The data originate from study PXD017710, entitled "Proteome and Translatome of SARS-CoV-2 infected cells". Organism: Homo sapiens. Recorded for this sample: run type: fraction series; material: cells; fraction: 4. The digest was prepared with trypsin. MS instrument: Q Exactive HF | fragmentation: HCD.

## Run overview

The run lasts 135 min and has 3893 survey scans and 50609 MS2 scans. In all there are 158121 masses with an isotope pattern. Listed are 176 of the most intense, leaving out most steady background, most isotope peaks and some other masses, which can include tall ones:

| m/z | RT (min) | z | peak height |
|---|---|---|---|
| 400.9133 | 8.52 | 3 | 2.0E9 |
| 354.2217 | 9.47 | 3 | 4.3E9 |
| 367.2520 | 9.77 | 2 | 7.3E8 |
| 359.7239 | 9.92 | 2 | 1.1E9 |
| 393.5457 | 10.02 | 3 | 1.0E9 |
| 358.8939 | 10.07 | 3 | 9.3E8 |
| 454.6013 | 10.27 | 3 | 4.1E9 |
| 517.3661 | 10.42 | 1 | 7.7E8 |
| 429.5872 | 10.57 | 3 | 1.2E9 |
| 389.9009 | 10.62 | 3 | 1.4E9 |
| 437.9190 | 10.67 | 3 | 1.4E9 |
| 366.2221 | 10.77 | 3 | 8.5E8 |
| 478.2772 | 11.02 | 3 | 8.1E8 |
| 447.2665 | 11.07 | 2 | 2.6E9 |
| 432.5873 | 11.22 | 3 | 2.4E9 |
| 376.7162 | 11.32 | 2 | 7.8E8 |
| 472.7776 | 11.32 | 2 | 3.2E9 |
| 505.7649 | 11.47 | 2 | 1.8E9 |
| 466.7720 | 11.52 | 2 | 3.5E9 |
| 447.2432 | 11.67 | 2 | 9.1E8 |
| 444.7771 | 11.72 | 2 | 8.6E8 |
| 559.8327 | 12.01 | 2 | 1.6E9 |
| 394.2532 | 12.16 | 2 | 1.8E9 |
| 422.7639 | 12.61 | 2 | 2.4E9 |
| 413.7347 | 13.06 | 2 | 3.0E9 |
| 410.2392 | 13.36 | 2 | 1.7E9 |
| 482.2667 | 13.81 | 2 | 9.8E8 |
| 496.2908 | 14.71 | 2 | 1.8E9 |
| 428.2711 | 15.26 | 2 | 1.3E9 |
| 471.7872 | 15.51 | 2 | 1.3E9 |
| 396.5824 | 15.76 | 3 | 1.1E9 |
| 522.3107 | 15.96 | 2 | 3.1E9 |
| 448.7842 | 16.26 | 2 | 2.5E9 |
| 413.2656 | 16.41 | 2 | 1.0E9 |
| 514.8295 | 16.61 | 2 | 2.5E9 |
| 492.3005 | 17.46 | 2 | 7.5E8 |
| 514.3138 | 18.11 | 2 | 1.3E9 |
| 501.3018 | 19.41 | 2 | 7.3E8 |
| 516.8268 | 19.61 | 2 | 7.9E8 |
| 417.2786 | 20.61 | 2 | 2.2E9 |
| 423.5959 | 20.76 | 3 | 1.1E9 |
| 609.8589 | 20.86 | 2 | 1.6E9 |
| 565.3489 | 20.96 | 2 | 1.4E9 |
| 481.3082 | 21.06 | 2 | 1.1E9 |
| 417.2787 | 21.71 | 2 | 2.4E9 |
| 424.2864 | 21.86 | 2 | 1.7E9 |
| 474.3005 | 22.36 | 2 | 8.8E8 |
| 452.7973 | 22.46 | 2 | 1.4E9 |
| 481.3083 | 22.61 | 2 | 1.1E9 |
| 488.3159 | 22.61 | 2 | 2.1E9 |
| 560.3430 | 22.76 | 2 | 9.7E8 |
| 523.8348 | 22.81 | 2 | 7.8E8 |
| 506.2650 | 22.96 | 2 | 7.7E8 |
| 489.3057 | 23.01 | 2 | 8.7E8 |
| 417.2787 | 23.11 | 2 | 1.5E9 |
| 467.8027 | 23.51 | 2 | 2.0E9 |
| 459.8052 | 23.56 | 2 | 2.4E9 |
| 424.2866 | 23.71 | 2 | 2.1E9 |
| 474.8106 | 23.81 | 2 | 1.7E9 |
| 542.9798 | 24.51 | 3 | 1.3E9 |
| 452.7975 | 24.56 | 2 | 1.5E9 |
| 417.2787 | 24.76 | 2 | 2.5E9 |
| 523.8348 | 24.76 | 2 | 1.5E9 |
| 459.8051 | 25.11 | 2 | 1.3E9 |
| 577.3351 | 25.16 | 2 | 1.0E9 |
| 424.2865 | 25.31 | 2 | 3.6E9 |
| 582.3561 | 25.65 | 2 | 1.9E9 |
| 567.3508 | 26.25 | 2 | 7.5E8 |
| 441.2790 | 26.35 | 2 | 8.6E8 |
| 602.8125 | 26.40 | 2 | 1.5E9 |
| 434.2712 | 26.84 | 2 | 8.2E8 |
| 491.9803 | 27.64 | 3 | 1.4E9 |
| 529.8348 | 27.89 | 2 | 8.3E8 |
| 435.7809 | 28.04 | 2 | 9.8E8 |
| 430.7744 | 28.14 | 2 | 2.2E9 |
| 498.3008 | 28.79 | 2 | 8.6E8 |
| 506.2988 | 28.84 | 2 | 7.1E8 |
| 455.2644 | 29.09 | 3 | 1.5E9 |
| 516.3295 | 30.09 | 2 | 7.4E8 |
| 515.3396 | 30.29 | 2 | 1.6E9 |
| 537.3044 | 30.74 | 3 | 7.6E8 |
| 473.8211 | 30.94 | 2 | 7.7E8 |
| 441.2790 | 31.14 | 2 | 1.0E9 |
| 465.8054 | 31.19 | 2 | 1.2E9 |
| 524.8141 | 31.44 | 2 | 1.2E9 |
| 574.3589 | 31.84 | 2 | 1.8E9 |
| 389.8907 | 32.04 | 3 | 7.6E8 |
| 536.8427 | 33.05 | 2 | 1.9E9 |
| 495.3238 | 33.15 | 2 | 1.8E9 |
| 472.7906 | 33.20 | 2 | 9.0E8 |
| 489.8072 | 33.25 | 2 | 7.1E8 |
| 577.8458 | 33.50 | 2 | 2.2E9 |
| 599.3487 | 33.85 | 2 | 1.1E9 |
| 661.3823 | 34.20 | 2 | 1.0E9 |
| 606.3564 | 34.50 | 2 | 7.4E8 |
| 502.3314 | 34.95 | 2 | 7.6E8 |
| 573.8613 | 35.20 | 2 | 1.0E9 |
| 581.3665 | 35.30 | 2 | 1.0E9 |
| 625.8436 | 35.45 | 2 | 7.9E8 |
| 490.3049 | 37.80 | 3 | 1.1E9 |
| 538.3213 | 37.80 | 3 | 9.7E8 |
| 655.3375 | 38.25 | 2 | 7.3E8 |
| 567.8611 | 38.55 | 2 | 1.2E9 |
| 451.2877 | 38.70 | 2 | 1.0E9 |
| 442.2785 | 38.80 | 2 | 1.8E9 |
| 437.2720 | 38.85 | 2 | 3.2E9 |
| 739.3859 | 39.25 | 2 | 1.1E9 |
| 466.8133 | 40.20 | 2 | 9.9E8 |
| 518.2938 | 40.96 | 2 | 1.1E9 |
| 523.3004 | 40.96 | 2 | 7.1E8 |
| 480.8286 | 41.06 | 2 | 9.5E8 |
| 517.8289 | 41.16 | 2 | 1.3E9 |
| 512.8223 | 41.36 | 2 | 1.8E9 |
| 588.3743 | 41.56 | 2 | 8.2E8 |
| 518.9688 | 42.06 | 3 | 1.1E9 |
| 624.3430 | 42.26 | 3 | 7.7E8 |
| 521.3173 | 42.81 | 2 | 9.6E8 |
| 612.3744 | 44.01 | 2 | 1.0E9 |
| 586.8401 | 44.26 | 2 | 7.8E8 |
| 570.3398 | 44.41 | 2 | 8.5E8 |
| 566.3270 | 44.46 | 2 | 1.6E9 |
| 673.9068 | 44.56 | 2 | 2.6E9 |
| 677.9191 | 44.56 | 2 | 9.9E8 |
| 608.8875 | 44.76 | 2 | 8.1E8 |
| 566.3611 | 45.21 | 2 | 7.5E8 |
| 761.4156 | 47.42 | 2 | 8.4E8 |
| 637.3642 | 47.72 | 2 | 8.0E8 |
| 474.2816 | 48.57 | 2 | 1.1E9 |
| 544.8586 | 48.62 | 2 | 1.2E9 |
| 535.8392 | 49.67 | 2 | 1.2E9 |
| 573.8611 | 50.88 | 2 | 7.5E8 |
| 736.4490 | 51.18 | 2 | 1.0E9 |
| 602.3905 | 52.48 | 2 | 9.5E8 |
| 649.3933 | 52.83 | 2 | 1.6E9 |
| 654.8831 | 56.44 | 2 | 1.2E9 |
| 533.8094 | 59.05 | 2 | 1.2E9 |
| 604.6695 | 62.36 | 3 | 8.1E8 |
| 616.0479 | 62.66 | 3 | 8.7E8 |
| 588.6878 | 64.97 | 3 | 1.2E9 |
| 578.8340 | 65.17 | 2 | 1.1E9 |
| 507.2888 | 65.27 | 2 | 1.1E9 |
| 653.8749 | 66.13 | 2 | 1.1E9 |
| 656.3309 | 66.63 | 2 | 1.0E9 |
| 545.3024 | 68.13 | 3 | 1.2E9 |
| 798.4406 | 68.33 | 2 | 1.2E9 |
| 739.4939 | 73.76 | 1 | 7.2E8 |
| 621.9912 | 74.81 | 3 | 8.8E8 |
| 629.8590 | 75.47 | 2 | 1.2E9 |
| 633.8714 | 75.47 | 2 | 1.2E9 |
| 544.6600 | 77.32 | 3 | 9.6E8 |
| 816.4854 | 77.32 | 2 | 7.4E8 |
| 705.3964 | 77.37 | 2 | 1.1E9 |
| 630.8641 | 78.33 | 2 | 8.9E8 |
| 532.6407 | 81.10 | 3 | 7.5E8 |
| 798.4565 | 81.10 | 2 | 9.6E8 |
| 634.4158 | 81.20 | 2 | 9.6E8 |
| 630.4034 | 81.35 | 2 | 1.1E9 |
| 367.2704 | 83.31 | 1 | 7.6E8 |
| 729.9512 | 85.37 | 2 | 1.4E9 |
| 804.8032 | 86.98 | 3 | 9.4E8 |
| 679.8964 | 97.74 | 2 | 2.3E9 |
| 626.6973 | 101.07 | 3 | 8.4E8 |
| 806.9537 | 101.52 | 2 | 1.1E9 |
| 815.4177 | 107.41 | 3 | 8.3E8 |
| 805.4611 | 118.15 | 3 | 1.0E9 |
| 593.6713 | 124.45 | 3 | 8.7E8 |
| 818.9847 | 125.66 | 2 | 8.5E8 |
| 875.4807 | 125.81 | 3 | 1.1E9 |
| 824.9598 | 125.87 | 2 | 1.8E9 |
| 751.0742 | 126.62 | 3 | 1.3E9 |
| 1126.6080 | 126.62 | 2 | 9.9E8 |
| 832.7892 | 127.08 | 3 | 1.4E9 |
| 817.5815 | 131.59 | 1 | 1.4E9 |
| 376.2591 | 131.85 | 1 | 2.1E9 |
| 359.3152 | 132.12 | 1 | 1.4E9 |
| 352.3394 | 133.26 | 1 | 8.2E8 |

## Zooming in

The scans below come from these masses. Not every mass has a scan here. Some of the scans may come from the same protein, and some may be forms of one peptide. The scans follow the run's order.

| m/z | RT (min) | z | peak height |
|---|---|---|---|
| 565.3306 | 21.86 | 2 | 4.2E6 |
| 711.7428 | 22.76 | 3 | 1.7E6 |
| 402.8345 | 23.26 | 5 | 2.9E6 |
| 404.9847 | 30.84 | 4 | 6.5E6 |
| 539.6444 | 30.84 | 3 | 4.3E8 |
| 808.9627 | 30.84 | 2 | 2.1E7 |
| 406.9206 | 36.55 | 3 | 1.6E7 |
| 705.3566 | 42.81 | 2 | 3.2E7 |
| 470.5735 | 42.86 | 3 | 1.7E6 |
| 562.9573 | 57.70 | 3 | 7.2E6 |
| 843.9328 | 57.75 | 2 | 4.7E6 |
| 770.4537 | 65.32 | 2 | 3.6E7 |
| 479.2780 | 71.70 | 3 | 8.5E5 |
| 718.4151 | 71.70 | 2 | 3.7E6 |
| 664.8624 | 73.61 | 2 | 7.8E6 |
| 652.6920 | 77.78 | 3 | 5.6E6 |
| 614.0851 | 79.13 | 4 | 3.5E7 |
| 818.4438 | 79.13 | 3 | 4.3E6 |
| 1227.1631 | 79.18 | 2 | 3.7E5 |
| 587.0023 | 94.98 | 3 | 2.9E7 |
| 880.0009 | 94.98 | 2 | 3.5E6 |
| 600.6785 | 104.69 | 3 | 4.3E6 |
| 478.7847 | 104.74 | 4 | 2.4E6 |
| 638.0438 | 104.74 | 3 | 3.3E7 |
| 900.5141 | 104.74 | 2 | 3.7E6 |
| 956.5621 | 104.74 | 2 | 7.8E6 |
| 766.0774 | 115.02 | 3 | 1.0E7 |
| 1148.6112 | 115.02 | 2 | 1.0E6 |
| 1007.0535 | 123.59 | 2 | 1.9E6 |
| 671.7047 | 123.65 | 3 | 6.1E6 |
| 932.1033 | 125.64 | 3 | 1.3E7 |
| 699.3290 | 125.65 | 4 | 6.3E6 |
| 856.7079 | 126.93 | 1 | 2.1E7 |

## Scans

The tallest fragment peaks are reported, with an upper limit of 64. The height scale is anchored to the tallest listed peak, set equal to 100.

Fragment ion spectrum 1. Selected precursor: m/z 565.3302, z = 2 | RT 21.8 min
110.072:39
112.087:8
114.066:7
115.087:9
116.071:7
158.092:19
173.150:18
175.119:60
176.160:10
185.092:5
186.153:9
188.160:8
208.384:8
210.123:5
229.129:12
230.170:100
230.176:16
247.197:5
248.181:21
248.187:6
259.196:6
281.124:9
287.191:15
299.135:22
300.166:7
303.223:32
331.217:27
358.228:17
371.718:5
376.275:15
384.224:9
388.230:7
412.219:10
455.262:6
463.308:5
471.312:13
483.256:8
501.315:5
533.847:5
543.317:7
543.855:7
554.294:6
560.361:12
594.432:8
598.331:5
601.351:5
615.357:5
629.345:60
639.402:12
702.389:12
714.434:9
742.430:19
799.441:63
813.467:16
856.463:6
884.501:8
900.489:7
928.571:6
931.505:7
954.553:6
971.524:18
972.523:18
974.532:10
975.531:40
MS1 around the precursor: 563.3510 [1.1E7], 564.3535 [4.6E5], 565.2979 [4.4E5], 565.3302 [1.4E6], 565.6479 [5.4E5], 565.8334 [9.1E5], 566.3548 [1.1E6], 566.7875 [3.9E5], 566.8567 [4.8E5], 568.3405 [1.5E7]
Peptide matches: {"[TMT6plex]-TPSNLAAAR": "99%"}
Fragment ions:
ion	m/z
immonium R-NH3	112.087
y(1)-NH3	158.092
y(1)	175.119
y(2)-NH3	229.129
intact tag	230.170
internal PSN-H2O	281.124
internal PSN	299.135
y(3)-NH3	300.166
a(1)	303.223
b(1)	331.217
y(4)	388.230
internal PSNL	412.219
internal PSNLA	483.256
y(5)	501.315
internal PSNLAA	554.294
y(6)-NH3	598.331
a(4)	601.351
y(6)	615.357
b(4)	629.345
y(7)	702.389
a(5)	714.434
b(5)	742.430
y(8)	799.441
b(6)	813.467
b(7)	884.501

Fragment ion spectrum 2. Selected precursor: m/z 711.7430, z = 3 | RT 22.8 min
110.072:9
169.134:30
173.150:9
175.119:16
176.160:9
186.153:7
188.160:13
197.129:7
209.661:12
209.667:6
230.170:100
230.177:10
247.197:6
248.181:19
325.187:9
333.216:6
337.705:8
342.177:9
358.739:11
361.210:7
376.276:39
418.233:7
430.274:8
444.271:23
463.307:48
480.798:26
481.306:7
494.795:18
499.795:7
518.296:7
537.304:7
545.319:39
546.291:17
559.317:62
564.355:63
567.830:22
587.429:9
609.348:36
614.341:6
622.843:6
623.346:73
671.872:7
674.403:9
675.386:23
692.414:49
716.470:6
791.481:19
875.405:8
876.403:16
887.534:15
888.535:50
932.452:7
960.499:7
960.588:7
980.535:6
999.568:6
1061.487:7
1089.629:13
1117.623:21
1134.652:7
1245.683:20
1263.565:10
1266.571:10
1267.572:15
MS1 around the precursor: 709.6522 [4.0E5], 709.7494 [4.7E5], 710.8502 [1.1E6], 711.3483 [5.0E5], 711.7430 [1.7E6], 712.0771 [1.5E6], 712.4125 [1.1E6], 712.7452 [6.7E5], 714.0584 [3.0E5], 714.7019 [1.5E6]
Peptide matches: {"[TMT6plex]-K[TMT6plex]EGNTEQPVQTSK[TMT6plex]": "99%"}
Fragment ions:
ion	m/z
internal PV-CO	169.134
internal PV	197.129
intact tag	230.170
internal QPV	325.187
y(4)-H2O++	337.705
b(2)++	358.739
y(1)	376.276
b(4)++	444.271
y(2)	463.307
b(5)++	494.795
y(7)-H2O++	499.795
b(6)++	559.317
y(3)	564.355
b(1)	587.429
b(7)-H2O++	614.341
b(7)++	623.346
b(8)++	671.872
y(4)-H2O	674.403
y(4)-NH3	675.386
y(4)	692.414
b(2)	716.470
y(5)	791.481
b(4)	887.534
y(6)	888.535
y(7)-NH3	999.568
a(6)	1089.629
b(6)	1117.623
b(7)	1245.683

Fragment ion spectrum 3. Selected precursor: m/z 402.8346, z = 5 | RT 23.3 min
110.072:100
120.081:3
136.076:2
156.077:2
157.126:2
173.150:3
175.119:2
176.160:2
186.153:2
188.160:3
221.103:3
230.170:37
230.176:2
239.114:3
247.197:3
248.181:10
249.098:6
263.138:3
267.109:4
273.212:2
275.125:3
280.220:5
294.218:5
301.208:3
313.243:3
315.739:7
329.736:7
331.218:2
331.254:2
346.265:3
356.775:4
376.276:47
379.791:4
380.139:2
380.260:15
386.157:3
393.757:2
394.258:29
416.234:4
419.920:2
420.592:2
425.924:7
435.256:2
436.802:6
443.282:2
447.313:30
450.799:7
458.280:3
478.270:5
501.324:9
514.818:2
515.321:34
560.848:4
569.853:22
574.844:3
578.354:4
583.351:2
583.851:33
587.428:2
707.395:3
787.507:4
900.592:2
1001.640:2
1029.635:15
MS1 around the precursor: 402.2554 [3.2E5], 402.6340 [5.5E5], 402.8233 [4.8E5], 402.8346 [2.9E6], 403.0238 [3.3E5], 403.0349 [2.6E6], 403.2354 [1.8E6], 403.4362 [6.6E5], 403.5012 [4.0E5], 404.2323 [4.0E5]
Peptide matches: {"[TMT6plex]-K[TMT6plex]AEIEHHEMAK[TMT6plex]": "99%"}
Fragment ions:
ion	m/z
immonium H	110.072
intact tag	230.170
internal EH-CO	239.114
internal EH-H2O	249.098
internal EH	267.109
internal HH	275.125
b(1)++	294.218
b(2)++	329.736
y(1)	376.276
b(3)++	394.258
b(7)+++	435.256
y(2)	447.313
b(4)++	450.799
b(8)+++	478.270
b(5)++	515.321
b(6)-H2O++	574.844
y(3)	578.354
b(6)++	583.851
b(1)	587.428
y(4)	707.395
b(3)	787.507
b(4)	900.592
a(5)	1001.640
b(5)	1029.635

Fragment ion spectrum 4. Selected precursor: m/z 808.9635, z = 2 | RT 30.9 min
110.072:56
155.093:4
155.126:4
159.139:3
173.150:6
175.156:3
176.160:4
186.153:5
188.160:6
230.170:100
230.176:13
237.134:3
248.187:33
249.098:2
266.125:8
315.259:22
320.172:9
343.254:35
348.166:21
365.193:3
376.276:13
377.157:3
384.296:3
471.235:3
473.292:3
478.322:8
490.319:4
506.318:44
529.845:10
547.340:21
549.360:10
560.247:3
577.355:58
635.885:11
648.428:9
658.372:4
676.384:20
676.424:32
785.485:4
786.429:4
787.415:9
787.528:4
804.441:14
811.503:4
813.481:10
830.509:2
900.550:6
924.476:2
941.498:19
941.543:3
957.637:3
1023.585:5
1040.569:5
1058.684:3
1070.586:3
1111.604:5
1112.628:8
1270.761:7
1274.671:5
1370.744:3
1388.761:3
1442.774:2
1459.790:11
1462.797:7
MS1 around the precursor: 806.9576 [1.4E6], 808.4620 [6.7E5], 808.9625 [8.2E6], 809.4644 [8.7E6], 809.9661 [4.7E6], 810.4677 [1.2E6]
Peptide matches: {"[TMT6plex]-LYAVHQEGNK[TMT6plex]": "99%"}
Fragment ions:
ion	m/z
immonium H	110.072
intact tag	230.170
internal VH	237.134
internal HQ	266.125
a(1)	315.259
b(1)	343.254
internal VHQ	365.193
y(1)	376.276
internal YAVH	471.235
y(2)-NH3	473.292
a(2)	478.322
y(2)	490.319
b(2)	506.318
y(3)	547.340
a(3)	549.360
b(3)	577.355
a(4)	648.428
y(4)-H2O	658.372
y(4)	676.384
b(4)	676.424
a(5)	785.485
y(5)-H2O	786.429
y(5)-NH3	787.415
y(5)	804.441
b(5)	813.481
y(6)-NH3	924.476
y(6)	941.498
b(6)	941.543
y(7)	1040.569
b(7)	1070.586
y(8)	1111.604
y(9)	1274.671

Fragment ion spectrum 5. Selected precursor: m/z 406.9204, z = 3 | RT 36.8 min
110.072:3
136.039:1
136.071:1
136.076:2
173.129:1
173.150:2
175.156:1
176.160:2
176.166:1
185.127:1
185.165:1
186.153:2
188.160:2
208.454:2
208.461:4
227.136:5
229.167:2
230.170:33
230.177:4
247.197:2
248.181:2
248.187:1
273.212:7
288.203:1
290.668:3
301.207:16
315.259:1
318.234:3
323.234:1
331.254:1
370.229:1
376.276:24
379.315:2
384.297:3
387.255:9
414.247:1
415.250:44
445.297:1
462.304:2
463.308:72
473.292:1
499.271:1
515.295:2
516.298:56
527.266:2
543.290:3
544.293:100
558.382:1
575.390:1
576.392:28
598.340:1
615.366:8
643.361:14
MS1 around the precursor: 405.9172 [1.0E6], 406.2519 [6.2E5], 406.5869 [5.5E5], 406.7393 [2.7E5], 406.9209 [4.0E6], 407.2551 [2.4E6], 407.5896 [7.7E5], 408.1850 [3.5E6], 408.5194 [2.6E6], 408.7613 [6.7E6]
Peptide matches: {"[TMT6plex]-ANEVISK[TMT6plex]": "99%"}
Fragment ions:
ion	m/z
intact tag	230.170
a(1)	273.212
b(1)	301.207
y(1)	376.276
a(2)	387.255
b(2)	415.250
y(2)-H2O	445.297
y(2)	463.308
a(3)	516.298
b(3)-NH3	527.266
b(3)	544.293
y(3)-H2O	558.382
y(3)	576.392
a(4)	615.366
b(4)	643.361

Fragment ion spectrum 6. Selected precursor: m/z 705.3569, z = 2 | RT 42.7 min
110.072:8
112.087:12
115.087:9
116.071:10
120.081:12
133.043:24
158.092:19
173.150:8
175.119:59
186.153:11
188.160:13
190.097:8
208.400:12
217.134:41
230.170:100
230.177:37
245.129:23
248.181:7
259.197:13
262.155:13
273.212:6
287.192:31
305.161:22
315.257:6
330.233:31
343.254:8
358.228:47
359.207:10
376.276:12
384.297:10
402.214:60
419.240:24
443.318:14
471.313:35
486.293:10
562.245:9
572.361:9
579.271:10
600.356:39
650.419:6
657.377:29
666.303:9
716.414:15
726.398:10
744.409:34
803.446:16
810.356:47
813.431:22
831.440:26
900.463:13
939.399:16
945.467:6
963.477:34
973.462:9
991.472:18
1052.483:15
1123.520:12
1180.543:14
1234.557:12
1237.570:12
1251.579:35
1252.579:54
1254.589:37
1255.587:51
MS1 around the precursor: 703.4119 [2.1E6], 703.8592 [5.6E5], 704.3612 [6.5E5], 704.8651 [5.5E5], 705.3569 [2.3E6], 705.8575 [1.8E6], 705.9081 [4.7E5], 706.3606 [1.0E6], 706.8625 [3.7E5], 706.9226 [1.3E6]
Peptide matches: {"[TMT6plex]-GALEGSSC[Carbamidomethyl]PFR": "99%"}
Fragment ions:
ion	m/z
immonium R-NH3	112.087
immonium F	120.081
immonium C(cam)	133.043
y(1)-NH3	158.092
y(1)	175.119
internal PF-CO	217.134
intact tag	230.170
internal PF	245.129
a(1)	259.197
b(1)	287.192
y(2)-NH3	305.161
a(2)	330.233
b(2)	358.228
y(3)-NH3	402.214
y(3)	419.240
a(3)	443.318
b(3)	471.313
y(4)-NH3	562.245
a(4)	572.361
y(4)	579.271
b(4)	600.356
b(5)	657.377
y(5)	666.303
a(6)	716.414
b(6)-H2O	726.398
b(6)	744.409
a(7)	803.446
y(7)	810.356
b(7)-H2O	813.431
b(7)	831.440
y(8)	939.399
a(8)	963.477
b(8)-H2O	973.462
b(8)	991.472
y(9)	1052.483
y(10)	1123.520

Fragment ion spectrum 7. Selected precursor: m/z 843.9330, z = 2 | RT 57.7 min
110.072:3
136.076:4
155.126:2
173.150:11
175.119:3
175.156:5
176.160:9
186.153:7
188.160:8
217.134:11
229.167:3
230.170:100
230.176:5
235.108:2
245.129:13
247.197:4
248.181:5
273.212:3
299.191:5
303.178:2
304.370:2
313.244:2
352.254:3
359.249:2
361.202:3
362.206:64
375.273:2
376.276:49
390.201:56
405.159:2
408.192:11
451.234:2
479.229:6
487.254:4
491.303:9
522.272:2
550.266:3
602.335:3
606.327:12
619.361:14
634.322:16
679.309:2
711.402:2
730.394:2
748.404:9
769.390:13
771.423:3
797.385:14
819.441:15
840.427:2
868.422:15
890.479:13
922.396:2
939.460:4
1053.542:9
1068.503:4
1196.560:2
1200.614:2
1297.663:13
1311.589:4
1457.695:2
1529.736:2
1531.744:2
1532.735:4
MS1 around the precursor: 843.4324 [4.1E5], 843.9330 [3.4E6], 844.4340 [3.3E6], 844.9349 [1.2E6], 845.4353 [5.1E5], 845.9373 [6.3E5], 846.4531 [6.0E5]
Peptide matches: {"[TMT6plex]-C[Carbamidomethyl]PFYAAEQDK[TMT6plex]": "99%"}
Fragment ions:
ion	m/z
immonium Y	136.076
internal PF-CO	217.134
intact tag	230.170
internal YA	235.108
internal PF	245.129
y(1)-NH3	359.249
a(1)	362.206
y(1)	376.276
b(1)	390.201
internal PFY	408.192
internal PFYA	479.229
b(2)	487.254
y(2)	491.303
internal PFYAA	550.266
y(3)-NH3	602.335
a(3)	606.327
y(3)	619.361
b(3)	634.322
internal PFYAAE	679.309
y(4)-H2O	730.394
y(4)	748.404
a(4)	769.390
b(4)	797.385
y(5)	819.441
a(5)	840.427
b(5)	868.422
y(6)	890.479
b(6)	939.460
y(7)	1053.542
b(7)	1068.503
b(8)	1196.560
y(8)	1200.614
y(9)	1297.663
b(9)	1311.589

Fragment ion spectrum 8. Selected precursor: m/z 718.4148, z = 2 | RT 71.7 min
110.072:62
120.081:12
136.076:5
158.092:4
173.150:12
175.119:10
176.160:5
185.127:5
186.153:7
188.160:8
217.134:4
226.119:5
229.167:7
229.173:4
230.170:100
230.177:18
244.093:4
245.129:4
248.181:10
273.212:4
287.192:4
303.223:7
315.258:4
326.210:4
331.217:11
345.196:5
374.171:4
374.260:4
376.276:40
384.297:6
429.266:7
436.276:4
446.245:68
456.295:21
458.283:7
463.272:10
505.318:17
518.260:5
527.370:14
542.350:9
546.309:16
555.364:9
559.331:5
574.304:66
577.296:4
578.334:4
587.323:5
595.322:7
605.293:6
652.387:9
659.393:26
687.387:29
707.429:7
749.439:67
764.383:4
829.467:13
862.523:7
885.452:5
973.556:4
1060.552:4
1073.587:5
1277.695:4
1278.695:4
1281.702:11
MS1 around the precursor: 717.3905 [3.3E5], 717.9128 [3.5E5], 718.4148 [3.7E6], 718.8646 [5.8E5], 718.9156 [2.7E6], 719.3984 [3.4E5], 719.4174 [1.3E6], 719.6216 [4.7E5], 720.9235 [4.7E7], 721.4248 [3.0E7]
Peptide matches: {"[TMT6plex]-TDQLPFEK[TMT6plex]": "99%"}
Fragment ions:
ion	m/z
immonium F	120.081
internal PF-CO	217.134
intact tag	230.170
internal DQ	244.093
internal PF	245.129
a(1)	303.223
b(1)	331.217
internal PFE	374.171
y(1)	376.276
b(2)	446.245
y(2)	505.318
a(3)	546.309
b(3)	574.304
y(3)	652.387
a(4)	659.393
b(4)	687.387
y(4)	749.439
y(5)	862.523
y(6)-NH3	973.556
b(7)	1060.552

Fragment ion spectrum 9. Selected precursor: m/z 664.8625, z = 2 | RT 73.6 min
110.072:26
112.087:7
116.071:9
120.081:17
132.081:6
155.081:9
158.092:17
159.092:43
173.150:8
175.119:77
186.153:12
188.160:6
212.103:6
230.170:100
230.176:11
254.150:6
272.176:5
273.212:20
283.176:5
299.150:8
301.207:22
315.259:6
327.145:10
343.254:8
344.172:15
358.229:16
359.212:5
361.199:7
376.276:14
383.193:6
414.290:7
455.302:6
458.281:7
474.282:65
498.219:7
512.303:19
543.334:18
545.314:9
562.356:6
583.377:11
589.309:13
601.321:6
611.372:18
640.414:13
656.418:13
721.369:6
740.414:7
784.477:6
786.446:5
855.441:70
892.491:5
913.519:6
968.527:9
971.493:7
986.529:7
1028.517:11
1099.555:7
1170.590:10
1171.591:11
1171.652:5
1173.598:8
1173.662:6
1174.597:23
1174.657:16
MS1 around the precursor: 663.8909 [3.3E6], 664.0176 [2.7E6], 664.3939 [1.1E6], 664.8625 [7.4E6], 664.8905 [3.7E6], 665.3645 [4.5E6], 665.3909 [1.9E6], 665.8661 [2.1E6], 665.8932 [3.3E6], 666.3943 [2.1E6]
Peptide matches: {"[TMT6plex]-AGPGVEDLWR": "99%"}
Fragment ions:
ion	m/z
immonium R-NH3	112.087
internal GP	155.081
y(1)-NH3	158.092
immonium W	159.092
y(1)	175.119
internal GPG	212.103
intact tag	230.170
internal PGV	254.150
a(1)	273.212
b(1)	301.207
y(2)-NH3	344.172
b(2)	358.229
y(2)	361.199
internal PGVE	383.193
y(3)	474.282
internal PGVED	498.219
b(4)	512.303
a(5)	583.377
y(4)	589.309
b(5)	611.372
b(6)	740.414
b(7)	855.441
b(8)	968.527
y(8)	971.493
y(9)	1028.517

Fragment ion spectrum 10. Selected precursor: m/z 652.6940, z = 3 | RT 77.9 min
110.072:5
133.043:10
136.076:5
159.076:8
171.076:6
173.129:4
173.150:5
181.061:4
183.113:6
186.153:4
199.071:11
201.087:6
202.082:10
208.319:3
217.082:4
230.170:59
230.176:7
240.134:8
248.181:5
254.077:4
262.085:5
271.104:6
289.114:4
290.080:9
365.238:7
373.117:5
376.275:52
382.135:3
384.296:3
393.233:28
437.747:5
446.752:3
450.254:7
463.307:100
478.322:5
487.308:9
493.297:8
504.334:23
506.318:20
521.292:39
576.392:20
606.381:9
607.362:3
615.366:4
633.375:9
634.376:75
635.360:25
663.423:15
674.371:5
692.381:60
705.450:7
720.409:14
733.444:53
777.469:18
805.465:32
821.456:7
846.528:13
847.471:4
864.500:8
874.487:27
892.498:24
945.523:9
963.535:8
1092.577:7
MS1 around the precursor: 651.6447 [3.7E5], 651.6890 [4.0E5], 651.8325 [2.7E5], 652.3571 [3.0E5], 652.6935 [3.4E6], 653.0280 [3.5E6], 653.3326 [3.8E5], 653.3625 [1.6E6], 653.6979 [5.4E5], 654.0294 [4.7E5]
Peptide matches: {"[TMT6plex]-YIEGLSAESNSISK[TMT6plex]": "99%"}
Fragment ions:
ion	m/z
immonium Y	136.076
internal SA	159.076
internal ES-H2O	199.071
internal AE	201.087
internal SN	202.082
internal ES	217.082
intact tag	230.170
internal SNS-H2O	271.104
internal SNS	289.114
a(1)	365.238
y(1)	376.275
b(1)	393.233
y(2)	463.307
a(2)	478.322
b(2)	506.318
y(3)	576.392
a(3)	607.362
b(3)	635.360
y(4)	663.423
b(4)-H2O	674.371
b(4)	692.381
y(5)	777.469
b(5)	805.465
y(6)-NH3	847.471
y(6)	864.500
b(6)-H2O	874.487
b(6)	892.498
b(7)-H2O	945.523
b(7)	963.535
b(8)	1092.577
Apparently also in the isolation window: [TMT6plex]-YGALVIC[Carbamidomethyl]ETSEQK[TMT6plex] (3+, m/z 652.69): b(2) 450.254, y(2) 504.334, b(3) 521.292, y(3) 633.375, b(4) 634.376, y(4) 720.409, b(5) 733.444, y(5) 821.456, b(6) 846.528

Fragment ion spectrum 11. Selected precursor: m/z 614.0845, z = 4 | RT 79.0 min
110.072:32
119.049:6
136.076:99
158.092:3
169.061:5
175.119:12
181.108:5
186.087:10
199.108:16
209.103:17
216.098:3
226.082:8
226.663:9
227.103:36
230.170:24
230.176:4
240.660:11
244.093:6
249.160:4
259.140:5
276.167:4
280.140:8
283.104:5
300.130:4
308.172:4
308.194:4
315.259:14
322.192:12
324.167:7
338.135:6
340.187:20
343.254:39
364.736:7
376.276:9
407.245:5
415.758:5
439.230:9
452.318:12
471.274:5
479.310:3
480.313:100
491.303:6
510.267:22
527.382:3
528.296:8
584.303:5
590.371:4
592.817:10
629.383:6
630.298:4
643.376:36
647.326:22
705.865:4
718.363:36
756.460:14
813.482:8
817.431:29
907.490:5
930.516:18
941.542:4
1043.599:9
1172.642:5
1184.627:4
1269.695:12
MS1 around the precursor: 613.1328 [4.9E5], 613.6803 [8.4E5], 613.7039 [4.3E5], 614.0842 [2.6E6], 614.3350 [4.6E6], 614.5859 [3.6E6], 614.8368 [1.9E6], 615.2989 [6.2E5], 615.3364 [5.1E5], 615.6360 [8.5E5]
Peptide matches: {"[TMT6plex]-IHYIGQNEPELLVAHAYTR": "99%"}
Fragment ions:
ion	m/z
immonium H	110.072
immonium Y	136.076
y(1)-NH3	158.092
y(1)	175.119
internal AH-CO	181.108
internal GQ	186.087
internal EP-CO	199.108
internal AH	209.103
internal NE-CO	216.098
internal NE-H2O	226.082
internal EP	227.103
intact tag	230.170
b(2)++	240.660
internal NE	244.093
y(2)-NH3	259.140
y(2)	276.167
internal AHA	280.140
internal GQN	300.130
internal VAH	308.172
a(1)	315.259
b(3)++	322.192
y(5)++	324.167
internal PEL	340.187
b(1)	343.254
b(5)++	407.245
y(3)	439.230
a(2)	452.318
b(6)++	471.274
b(2)	480.313
y(4)	510.267
b(7)++	528.296
b(8)-NH3++	584.303
b(8)++	592.817
y(5)-NH3	630.298
b(3)	643.376
y(5)	647.326
b(10)++	705.865
y(6)	718.363
b(4)	756.460
b(5)	813.482
y(7)	817.431
y(8)	930.516
b(6)	941.542
y(9)	1043.599
y(10)	1172.642
b(8)	1184.627
y(11)	1269.695

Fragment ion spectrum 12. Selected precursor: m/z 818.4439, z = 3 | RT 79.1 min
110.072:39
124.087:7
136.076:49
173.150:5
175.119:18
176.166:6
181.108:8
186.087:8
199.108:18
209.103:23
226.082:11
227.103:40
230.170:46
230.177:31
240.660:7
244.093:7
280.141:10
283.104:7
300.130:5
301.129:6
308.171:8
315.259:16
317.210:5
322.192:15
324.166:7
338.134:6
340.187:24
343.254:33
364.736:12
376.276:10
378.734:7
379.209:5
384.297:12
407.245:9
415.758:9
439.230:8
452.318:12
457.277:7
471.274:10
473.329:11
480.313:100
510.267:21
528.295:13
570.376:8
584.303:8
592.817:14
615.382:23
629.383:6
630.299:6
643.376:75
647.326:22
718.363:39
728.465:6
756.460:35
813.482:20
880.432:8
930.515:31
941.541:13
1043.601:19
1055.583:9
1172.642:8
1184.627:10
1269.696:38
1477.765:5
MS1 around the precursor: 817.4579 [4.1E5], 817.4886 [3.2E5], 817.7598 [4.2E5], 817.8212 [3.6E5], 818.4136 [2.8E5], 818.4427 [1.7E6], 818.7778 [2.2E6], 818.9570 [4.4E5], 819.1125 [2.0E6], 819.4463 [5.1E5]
The same neutral mass as scan 11, at another charge and at about the same time. Recurring here: that scan's y(4), y(5), y(5)++, y(6), y(8), y(9), y(10) and y(11).
Peptide matches: {"[TMT6plex]-IHYIGQNEPELLVAHAYTR": "99%"}
Fragment ions:
ion	m/z
immonium H	110.072
immonium Y	136.076
y(1)	175.119
internal AH-CO	181.108
internal GQ	186.087
internal EP-CO	199.108
internal AH	209.103
internal NE-H2O	226.082
internal EP	227.103
intact tag	230.170
b(2)++	240.660
internal NE	244.093
internal AHA	280.141
internal GQN	300.130
internal HY	301.129
internal VAH	308.171
a(1)	315.259
b(3)++	322.192
y(5)++	324.166
internal PEL	340.187
b(1)	343.254
b(4)++	378.734
internal VAHA	379.209
b(5)++	407.245
y(3)	439.230
a(2)	452.318
b(6)++	471.274
b(2)	480.313
y(4)	510.267
b(7)++	528.295
b(8)-NH3++	584.303
b(8)++	592.817
a(3)	615.382
y(5)-NH3	630.299
b(3)	643.376
y(5)	647.326
y(6)	718.363
a(4)	728.465
b(4)	756.460
b(5)	813.482
y(8)	930.515
b(6)	941.541
y(9)	1043.601
b(7)	1055.583
y(10)	1172.642
b(8)	1184.627
y(11)	1269.696

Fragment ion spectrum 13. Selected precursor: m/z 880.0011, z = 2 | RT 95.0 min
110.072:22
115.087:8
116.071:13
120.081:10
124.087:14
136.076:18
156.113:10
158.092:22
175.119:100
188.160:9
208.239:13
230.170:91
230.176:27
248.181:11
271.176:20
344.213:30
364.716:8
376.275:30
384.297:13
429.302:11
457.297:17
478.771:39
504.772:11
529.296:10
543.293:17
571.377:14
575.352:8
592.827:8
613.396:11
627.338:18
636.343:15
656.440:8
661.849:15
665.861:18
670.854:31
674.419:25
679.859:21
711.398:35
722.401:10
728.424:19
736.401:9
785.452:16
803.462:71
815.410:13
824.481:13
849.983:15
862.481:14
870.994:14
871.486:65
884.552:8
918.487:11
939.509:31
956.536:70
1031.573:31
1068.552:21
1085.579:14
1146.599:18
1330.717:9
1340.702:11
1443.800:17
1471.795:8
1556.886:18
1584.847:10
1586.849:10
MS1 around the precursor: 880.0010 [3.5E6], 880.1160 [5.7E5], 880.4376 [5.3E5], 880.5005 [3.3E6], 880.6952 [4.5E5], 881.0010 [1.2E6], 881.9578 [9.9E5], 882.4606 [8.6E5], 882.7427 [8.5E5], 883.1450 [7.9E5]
Peptide matches: {"[TMT6plex]-NLRDIDEVSSLLR": "99%"}
Fragment ions:
ion	m/z
y(1)-NH3	158.092
y(1)	175.119
intact tag	230.170
y(2)-NH3	271.176
b(1)	344.213
a(2)	429.302
b(2)	457.297
b(6)++	478.771
b(7)++	543.293
y(5)	575.352
b(8)++	592.827
b(3)	613.396
b(9)-H2O++	627.338
b(9)++	636.343
b(10)-H2O++	670.854
y(6)	674.419
b(10)++	679.859
b(4)-NH3	711.398
b(4)	728.424
b(11)++	736.401
y(7)-H2O	785.452
y(7)	803.462
b(5)-NH3	824.481
prec-H2O++	870.994
prec-NH3++	871.486
y(8)	918.487
b(6)-NH3	939.509
b(6)	956.536
y(9)	1031.573
b(7)-NH3	1068.552
b(7)	1085.579
y(10)	1146.599
b(10)-H2O	1340.702
a(11)	1443.800
b(11)	1471.795

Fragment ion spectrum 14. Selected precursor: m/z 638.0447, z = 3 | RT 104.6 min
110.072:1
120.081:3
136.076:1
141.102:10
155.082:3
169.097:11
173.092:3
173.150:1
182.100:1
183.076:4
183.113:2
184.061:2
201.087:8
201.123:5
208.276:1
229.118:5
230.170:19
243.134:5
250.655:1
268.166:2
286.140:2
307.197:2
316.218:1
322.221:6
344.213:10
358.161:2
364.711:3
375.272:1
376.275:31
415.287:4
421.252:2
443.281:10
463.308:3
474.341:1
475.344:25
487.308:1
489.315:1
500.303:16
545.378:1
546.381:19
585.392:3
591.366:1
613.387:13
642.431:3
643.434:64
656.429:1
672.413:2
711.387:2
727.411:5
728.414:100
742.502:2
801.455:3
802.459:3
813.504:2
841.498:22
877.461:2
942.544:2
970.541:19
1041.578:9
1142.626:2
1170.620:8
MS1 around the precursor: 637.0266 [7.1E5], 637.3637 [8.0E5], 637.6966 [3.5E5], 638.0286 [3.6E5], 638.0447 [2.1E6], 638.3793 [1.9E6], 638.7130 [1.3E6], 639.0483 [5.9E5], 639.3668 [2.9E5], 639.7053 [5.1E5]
Peptide matches: {"[TMT6plex]-NVGLDIEAEVPAVK[TMT6plex]": "99%"}
Fragment ions:
ion	m/z
internal PA-CO	141.102
internal PA	169.097
internal EA-CO	173.092
internal EA-H2O	183.076
internal EA	201.087
internal LD-CO	201.123
internal LD	229.118
intact tag	230.170
internal IE	243.134
internal VPA	268.166
internal GLD	286.140
a(1)	316.218
y(4)++	322.221
b(1)	344.213
internal DIE	358.161
y(1)	376.275
a(2)	415.287
b(2)	443.281
y(2)	475.344
b(3)	500.303
y(3)	546.381
a(4)	585.392
b(4)	613.387
y(4)	643.434
b(5)-NH3	711.387
b(5)	728.414
y(5)	742.502
a(6)	813.504
b(6)	841.498
a(7)	942.544
b(7)	970.541
b(8)	1041.578
a(9)	1142.626
b(9)	1170.620

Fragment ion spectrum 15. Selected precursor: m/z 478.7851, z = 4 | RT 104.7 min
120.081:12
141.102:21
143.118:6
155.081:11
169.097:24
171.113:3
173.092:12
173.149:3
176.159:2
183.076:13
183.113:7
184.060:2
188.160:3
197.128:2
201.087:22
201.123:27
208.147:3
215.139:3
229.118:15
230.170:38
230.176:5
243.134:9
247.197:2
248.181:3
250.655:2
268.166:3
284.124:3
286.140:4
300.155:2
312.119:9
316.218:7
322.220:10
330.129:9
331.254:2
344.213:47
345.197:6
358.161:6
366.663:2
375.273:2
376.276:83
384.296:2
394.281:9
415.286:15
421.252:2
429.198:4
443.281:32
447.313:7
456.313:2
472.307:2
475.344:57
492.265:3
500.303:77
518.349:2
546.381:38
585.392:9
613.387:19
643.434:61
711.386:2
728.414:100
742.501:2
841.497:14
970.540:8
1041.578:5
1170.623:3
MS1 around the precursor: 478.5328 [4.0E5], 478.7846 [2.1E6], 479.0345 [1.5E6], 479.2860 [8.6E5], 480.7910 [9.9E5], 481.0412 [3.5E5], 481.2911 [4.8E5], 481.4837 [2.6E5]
The same neutral mass as scan 14, in a different charge state and at about the same time. Recurring here: that scan's b(8), b(9), y(1), y(2), y(3), y(4), y(4)++ and y(5).
Peptide matches: {"[TMT6plex]-NVGLDIEAEVPAVK[TMT6plex]": "99%"}
Fragment ions:
ion	m/z
internal PA-CO	141.102
internal GL-CO	143.118
internal PA	169.097
internal GL	171.113
internal EA-CO	173.092
internal EA-H2O	183.076
internal VP	197.128
internal EA	201.087
internal LD-CO	201.123
internal IE-CO	215.139
internal LD	229.118
intact tag	230.170
internal IE	243.134
internal VPA	268.166
internal GLD	286.140
internal AEV	300.155
internal EAE-H2O	312.119
a(1)	316.218
y(4)++	322.220
internal EAE	330.129
b(1)	344.213
internal DIE	358.161
y(1)	376.276
a(2)	415.286
internal DIEA	429.198
b(2)	443.281
a(3)	472.307
y(2)	475.344
b(3)	500.303
y(3)	546.381
a(4)	585.392
b(4)	613.387
y(4)	643.434
b(5)-NH3	711.386
b(5)	728.414
y(5)	742.501
b(6)	841.497
b(7)	970.540
b(8)	1041.578
b(9)	1170.623

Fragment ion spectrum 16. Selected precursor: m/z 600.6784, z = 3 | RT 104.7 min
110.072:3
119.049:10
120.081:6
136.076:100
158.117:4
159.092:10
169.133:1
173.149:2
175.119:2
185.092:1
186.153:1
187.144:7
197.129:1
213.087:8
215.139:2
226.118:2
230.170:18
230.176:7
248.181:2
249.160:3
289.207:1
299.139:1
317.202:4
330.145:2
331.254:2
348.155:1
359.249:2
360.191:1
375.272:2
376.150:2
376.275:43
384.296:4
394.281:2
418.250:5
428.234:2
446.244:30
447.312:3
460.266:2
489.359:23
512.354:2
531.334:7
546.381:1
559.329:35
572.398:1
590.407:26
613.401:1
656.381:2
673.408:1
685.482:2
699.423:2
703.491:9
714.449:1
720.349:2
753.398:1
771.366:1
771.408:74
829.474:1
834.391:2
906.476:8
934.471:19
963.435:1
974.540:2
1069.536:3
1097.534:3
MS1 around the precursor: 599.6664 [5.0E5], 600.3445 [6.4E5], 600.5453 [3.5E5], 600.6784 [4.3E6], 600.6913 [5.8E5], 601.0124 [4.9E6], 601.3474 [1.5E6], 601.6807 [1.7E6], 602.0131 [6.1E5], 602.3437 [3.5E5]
Peptide matches: {"[TMT6plex]-SELPDYYLTIK[TMT6plex]": "99%"}
Fragment ions:
ion	m/z
immonium Y	136.076
internal PD-CO	185.092
internal LT-CO	187.144
internal LT-H2O	197.129
internal PD	213.087
internal LT	215.139
intact tag	230.170
a(1)	289.207
b(1)	317.202
y(1)-NH3	359.249
internal PDY	376.150
y(1)	376.275
a(2)	418.250
b(2)-H2O	428.234
b(2)	446.244
y(2)	489.359
a(3)	531.334
b(3)	559.329
y(3)-H2O	572.398
y(3)	590.407
b(4)	656.381
y(4)-H2O	685.482
y(4)	703.491
b(5)-H2O	753.398
b(5)	771.408
a(6)	906.476
b(6)	934.471
a(7)	1069.536
b(7)	1097.534

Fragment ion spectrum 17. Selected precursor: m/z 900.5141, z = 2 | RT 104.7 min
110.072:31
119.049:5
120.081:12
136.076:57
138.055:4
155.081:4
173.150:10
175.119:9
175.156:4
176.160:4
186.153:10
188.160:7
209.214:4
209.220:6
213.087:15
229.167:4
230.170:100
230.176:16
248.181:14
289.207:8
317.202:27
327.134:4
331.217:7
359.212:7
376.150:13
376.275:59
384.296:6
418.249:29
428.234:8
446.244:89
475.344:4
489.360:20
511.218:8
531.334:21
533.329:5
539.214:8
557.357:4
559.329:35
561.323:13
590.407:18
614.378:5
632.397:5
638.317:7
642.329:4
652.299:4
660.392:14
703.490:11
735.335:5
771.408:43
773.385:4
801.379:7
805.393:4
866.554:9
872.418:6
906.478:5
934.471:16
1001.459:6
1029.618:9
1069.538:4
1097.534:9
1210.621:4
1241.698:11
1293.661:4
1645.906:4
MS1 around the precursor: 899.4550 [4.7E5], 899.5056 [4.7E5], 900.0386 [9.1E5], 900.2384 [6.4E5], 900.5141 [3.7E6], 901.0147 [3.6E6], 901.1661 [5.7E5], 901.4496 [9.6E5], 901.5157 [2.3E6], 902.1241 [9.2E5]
The same neutral mass as scan 16, in a different charge state and at about the same time. Shared peaks include that scan's b(3), b(5), b(6), b(7), y(1), y(2), y(3) and y(4).
Peptide matches: {"[TMT6plex]-SELPDYYLTIK[TMT6plex]": "99%"}
Fragment ions:
ion	m/z
immonium Y	136.076
internal PD	213.087
intact tag	230.170
a(1)	289.207
b(1)	317.202
internal YY	327.134
internal PDY	376.150
y(1)	376.275
a(2)	418.249
b(2)-H2O	428.234
b(2)	446.244
y(2)	489.360
a(3)	531.334
internal PDYY	539.214
b(3)	559.329
y(3)	590.407
internal PDYYL	652.299
y(4)	703.490
b(5)	771.408
y(5)	866.554
a(6)	906.478
b(6)	934.471
y(6)	1029.618
a(7)	1069.538
b(7)	1097.534
b(8)	1210.621
y(8)	1241.698
b(9)-H2O	1293.661

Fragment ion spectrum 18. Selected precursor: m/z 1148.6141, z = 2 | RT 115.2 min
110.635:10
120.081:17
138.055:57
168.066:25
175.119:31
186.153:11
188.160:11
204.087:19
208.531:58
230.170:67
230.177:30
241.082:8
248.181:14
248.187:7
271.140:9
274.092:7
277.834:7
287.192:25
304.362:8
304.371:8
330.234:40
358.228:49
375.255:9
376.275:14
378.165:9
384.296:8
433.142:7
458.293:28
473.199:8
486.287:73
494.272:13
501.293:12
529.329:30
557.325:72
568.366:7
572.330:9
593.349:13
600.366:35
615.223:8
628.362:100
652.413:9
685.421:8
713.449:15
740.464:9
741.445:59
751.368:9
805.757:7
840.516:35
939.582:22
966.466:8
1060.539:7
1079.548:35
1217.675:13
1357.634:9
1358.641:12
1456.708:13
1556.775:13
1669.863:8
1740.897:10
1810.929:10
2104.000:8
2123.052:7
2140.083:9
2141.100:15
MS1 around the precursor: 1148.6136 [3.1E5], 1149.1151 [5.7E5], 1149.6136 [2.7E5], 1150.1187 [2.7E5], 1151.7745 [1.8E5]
Peptide matches: {"[TMT6plex]-GAQAAIVVYDITNQETFAR": "99%"}
Fragment ions:
ion	m/z
immonium F	120.081
y(1)	175.119
intact tag	230.170
internal AQA	271.140
b(1)	287.192
a(2)	330.234
b(2)	358.228
internal VYD	378.165
a(3)	458.293
internal TNQE	473.199
b(3)	486.287
y(4)	494.272
a(4)	529.329
b(4)	557.325
a(5)	600.366
b(5)	628.362
a(6)	713.449
b(6)	741.445
y(6)	751.368
b(7)	840.516
b(8)	939.582
y(8)	966.466
y(9)	1079.548
b(10)	1217.675
y(11)	1357.634
y(11) isotope	1358.641
y(12)	1456.708
y(16)	1810.929

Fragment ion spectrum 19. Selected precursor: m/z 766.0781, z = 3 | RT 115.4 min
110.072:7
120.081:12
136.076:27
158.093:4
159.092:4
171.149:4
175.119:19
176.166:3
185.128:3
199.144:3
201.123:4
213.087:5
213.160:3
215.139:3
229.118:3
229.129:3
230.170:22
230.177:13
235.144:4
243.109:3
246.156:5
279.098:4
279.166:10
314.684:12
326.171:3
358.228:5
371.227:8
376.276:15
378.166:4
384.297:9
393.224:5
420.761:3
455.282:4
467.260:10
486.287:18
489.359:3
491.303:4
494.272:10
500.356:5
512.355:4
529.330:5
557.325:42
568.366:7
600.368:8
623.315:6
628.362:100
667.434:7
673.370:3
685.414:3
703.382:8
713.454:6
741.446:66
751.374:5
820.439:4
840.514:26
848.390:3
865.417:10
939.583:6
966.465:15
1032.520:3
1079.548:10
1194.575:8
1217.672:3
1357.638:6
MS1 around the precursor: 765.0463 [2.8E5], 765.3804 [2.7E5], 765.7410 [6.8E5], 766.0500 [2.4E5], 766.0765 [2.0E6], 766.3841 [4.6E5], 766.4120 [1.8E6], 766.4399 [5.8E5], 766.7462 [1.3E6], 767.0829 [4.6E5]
The same neutral mass as scan 18, at another charge and at about the same time. Shared peaks include that scan's b(8), b(10), y(1), y(4), y(6), y(8), y(9) and y(11).
Peptide matches: {"[TMT6plex]-GAQAAIVVYDITNQETFAR": "99%"}
Fragment ions:
ion	m/z
immonium F	120.081
immonium Y	136.076
y(1)-NH3	158.093
internal VV-CO	171.149
y(1)	175.119
internal AI	185.128
internal VV	199.144
internal DI-CO	201.123
internal IV	213.160
internal IT	215.139
internal DI	229.118
y(2)-NH3	229.129
intact tag	230.170
internal NQ	243.109
y(2)	246.156
internal YD	279.098
b(2)	358.228
internal VYD	378.166
y(3)	393.224
b(3)	486.287
y(4)	494.272
a(4)	529.330
b(4)	557.325
a(5)	600.368
y(5)	623.315
b(5)	628.362
a(6)	713.454
b(6)	741.446
y(6)	751.374
b(7)	840.514
y(7)-NH3	848.390
y(7)	865.417
b(8)	939.583
y(8)	966.465
y(9)	1079.548
y(10)	1194.575
b(10)	1217.672
y(11)	1357.638

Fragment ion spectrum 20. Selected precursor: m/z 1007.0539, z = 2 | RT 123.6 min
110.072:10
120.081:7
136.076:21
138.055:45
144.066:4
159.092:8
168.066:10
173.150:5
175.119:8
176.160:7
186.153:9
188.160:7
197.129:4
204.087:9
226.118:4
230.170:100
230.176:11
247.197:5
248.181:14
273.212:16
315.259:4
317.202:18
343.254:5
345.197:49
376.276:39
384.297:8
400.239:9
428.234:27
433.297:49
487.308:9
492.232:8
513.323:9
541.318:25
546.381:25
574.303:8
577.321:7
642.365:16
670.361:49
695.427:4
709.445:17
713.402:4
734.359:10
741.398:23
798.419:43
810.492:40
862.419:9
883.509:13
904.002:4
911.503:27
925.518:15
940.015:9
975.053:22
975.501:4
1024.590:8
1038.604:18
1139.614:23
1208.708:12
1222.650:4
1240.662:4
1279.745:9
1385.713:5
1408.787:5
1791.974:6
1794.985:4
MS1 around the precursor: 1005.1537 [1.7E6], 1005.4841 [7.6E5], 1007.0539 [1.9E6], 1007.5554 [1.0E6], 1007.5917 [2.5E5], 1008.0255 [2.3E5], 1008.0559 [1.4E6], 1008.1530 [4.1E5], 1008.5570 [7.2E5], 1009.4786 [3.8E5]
Peptide matches: {"[TMT6plex]-DM[Oxidation]LEAGILDTYLGK[TMT6plex]": "99%"}
Fragment ions:
ion	m/z
immonium Y	136.076
intact tag	230.170
a(1)	317.202
b(1)	345.197
y(1)	376.276
b(2)-CH4SO	428.234
y(2)	433.297
b(2)	492.232
b(3)-CH4SO	541.318
y(3)	546.381
a(3)	577.321
b(4)-CH4SO	670.361
y(4)	709.445
b(4)	734.359
b(5)-CH4SO	741.398
b(6)-CH4SO	798.419
y(5)	810.492
b(6)	862.419
b(7)-CH4SO	911.503
y(6)	925.518
prec-CH4SO++	975.053
b(7)	975.501
b(8)-CH4SO	1024.590
y(7)	1038.604
b(9)-CH4SO	1139.614
y(9)	1208.708
b(10)-CH4SO	1240.662
y(10)	1279.745
y(11)	1408.787

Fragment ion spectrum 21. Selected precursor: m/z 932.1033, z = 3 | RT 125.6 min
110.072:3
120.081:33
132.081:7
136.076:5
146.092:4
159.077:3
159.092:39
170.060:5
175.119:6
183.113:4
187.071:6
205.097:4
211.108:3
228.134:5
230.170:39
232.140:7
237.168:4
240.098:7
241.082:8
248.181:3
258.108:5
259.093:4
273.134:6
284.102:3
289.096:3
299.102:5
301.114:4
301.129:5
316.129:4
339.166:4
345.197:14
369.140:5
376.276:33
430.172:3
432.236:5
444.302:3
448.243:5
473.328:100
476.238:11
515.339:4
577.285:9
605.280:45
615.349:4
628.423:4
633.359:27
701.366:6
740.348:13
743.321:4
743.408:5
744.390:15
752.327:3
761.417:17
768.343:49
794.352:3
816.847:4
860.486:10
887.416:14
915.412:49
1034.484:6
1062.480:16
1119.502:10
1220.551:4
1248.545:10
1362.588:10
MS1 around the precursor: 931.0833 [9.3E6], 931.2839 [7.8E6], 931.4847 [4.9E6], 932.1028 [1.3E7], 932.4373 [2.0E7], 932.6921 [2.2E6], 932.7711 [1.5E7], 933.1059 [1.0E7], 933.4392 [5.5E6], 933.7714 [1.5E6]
Peptide matches: {"[TMT6plex]-DMEYFFGENWEEQVQC[Carbamidomethyl]PK[TMT6plex]": "99%"}
Fragment ions:
ion	m/z
immonium F	120.081
immonium Y	136.076
internal GE-CO	159.077
immonium W	159.092
internal GE	187.071
internal FG	205.097
internal QV	228.134
intact tag	230.170
y(2)++	237.168
internal EQ-H2O	240.098
internal EE-H2O	241.082
internal EQ	258.108
internal EE	259.093
internal NW-CO	273.134
internal QC[Carbamidomethyl]	289.096
internal GEN	301.114
internal NW	301.129
internal WE	316.129
b(1)	345.197
y(1)	376.276
internal ENW	430.172
a(2)	448.243
y(2)	473.328
b(2)	476.238
a(3)	577.285
b(3)	605.280
y(3)-H2O	615.349
y(3)	633.359
a(4)	740.348
y(4)-H2O	743.408
y(4)-NH3	744.390
y(4)	761.417
b(4)	768.343
y(5)	860.486
a(5)	887.416
b(5)	915.412
a(6)	1034.484
b(6)	1062.480
b(7)	1119.502
a(8)	1220.551
b(8)	1248.545
b(9)	1362.588

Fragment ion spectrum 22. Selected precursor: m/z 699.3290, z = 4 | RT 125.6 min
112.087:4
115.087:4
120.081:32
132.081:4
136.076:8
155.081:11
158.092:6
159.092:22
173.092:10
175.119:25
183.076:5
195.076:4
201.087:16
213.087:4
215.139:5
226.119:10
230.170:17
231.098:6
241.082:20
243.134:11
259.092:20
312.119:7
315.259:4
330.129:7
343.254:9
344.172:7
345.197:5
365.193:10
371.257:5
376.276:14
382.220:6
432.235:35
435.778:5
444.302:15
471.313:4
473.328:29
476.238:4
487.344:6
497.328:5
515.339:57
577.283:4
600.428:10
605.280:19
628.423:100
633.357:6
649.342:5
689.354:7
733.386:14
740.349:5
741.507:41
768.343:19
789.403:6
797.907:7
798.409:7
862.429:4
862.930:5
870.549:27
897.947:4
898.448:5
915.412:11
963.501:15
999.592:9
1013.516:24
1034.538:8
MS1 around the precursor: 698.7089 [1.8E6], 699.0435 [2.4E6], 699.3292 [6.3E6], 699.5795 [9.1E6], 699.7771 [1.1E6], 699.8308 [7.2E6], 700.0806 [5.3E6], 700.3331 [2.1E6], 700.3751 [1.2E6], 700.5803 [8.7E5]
Same neutral mass as scan 21, at another charge and at about the same time. The peaks in common include that scan's b(1), b(2), b(3), b(4), b(5), y(1), y(2) and y(3).
Peptide matches: {"[TMT6plex]-DMEYFFGENWEEQVQC[Carbamidomethyl]PK[TMT6plex]": "90%"}
Fragment ions:
ion	m/z
immonium F	120.081
immonium Y	136.076
immonium W	159.092
intact tag	230.170
b(1)	345.197
y(1)	376.276
y(2)	473.328
b(2)	476.238
a(3)	577.283
b(3)	605.280
y(3)	633.357
a(4)	740.349
b(4)	768.343
b(5)	915.412

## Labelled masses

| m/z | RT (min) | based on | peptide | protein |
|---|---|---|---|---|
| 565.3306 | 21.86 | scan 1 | [TMT6plex]-TPSNLAAAR | PBRM1 |
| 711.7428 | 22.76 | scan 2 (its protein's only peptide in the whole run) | [TMT6plex]-K[TMT6plex]EGNTEQPVQTSK[TMT6plex] | RCOR3 (rests on one peptide) |
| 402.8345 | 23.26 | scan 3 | [TMT6plex]-K[TMT6plex]AEIEHHEMAK[TMT6plex] | PBRM1 |
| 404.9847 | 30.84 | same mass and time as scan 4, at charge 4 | [TMT6plex]-LYAVHQEGNK[TMT6plex] | CCT8 |
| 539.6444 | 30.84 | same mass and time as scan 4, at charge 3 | [TMT6plex]-LYAVHQEGNK[TMT6plex] | CCT8 |
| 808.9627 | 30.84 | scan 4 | [TMT6plex]-LYAVHQEGNK[TMT6plex] | CCT8 |
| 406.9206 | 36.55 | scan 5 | [TMT6plex]-ANEVISK[TMT6plex] | CCT8 |
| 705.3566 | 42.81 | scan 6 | [TMT6plex]-GALEGSSC[Carbamidomethyl]PFR | HMOX2 |
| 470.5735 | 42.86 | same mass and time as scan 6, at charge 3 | [TMT6plex]-GALEGSSC[Carbamidomethyl]PFR | HMOX2 |
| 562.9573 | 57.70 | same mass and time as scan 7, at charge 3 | [TMT6plex]-C[Carbamidomethyl]PFYAAEQDK[TMT6plex] | HMOX2 |
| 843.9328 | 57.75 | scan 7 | [TMT6plex]-C[Carbamidomethyl]PFYAAEQDK[TMT6plex] | HMOX2 |
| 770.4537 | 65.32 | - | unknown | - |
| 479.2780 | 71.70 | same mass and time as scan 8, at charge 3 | [TMT6plex]-TDQLPFEK[TMT6plex] | DUSP12 |
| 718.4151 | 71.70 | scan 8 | [TMT6plex]-TDQLPFEK[TMT6plex] | DUSP12 |
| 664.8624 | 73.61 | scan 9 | [TMT6plex]-AGPGVEDLWR | DUSP12 |
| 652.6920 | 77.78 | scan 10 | [TMT6plex]-YIEGLSAESNSISK[TMT6plex] | PBRM1 |
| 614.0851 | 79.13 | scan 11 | [TMT6plex]-IHYIGQNEPELLVAHAYTR | HMOX2 |
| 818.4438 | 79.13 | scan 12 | [TMT6plex]-IHYIGQNEPELLVAHAYTR | HMOX2 |
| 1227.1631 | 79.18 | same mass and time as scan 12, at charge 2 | [TMT6plex]-IHYIGQNEPELLVAHAYTR | HMOX2 |
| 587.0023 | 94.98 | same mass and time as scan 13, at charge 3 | [TMT6plex]-NLRDIDEVSSLLR | CCT8 |
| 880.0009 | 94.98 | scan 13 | [TMT6plex]-NLRDIDEVSSLLR | CCT8 |
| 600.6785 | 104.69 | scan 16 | [TMT6plex]-SELPDYYLTIK[TMT6plex] | PBRM1 |
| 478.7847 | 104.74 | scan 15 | [TMT6plex]-NVGLDIEAEVPAVK[TMT6plex] | CCT8 |
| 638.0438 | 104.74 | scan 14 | [TMT6plex]-NVGLDIEAEVPAVK[TMT6plex] | CCT8 |
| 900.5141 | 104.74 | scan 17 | [TMT6plex]-SELPDYYLTIK[TMT6plex] | PBRM1 |
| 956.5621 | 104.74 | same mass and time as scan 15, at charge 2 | [TMT6plex]-NVGLDIEAEVPAVK[TMT6plex] | CCT8 |
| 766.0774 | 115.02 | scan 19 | [TMT6plex]-GAQAAIVVYDITNQETFAR | RAB5B |
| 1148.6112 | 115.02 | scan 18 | [TMT6plex]-GAQAAIVVYDITNQETFAR | RAB5B |
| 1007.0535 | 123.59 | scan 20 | [TMT6plex]-DM[Oxidation]LEAGILDTYLGK[TMT6plex] | CCT8 |
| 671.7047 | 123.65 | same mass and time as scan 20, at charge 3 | [TMT6plex]-DM[Oxidation]LEAGILDTYLGK[TMT6plex] | CCT8 |
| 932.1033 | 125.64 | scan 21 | [TMT6plex]-DMEYFFGENWEEQVQC[Carbamidomethyl]PK[TMT6plex] | HMOX2 |
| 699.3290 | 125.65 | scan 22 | [TMT6plex]-DMEYFFGENWEEQVQC[Carbamidomethyl]PK[TMT6plex] | HMOX2 |
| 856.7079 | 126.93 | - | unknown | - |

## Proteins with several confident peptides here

- Scans 1, 3, 10, 16 and 17: 4 peptides of Protein polybromo-1 (PBRM1, Q86U86). These scans cover residues 284-294, 301-309, 691-701 and 1613-1626 of its 1689 residues.
- Scans 4, 5, 13, 14, 15 and 20: 5 peptides of T-complex protein 1 subunit theta (CCT8, P50990). These scans cover residues 153-165 and 460-504 of its 548 residues.
- Scans 6, 7, 11, 12, 21 and 22: 4 peptides of Heme oxygenase 2 (HMOX2, P30519). These scans cover residues 112-129, 138-156 and 265-285 of its 316 residues.
- Scans 8 and 9: 2 peptides of Dual specificity protein phosphatase 12 (DUSP12, Q9UNI6). These scans cover residues 68-77 and 133-140 of its 340 residues.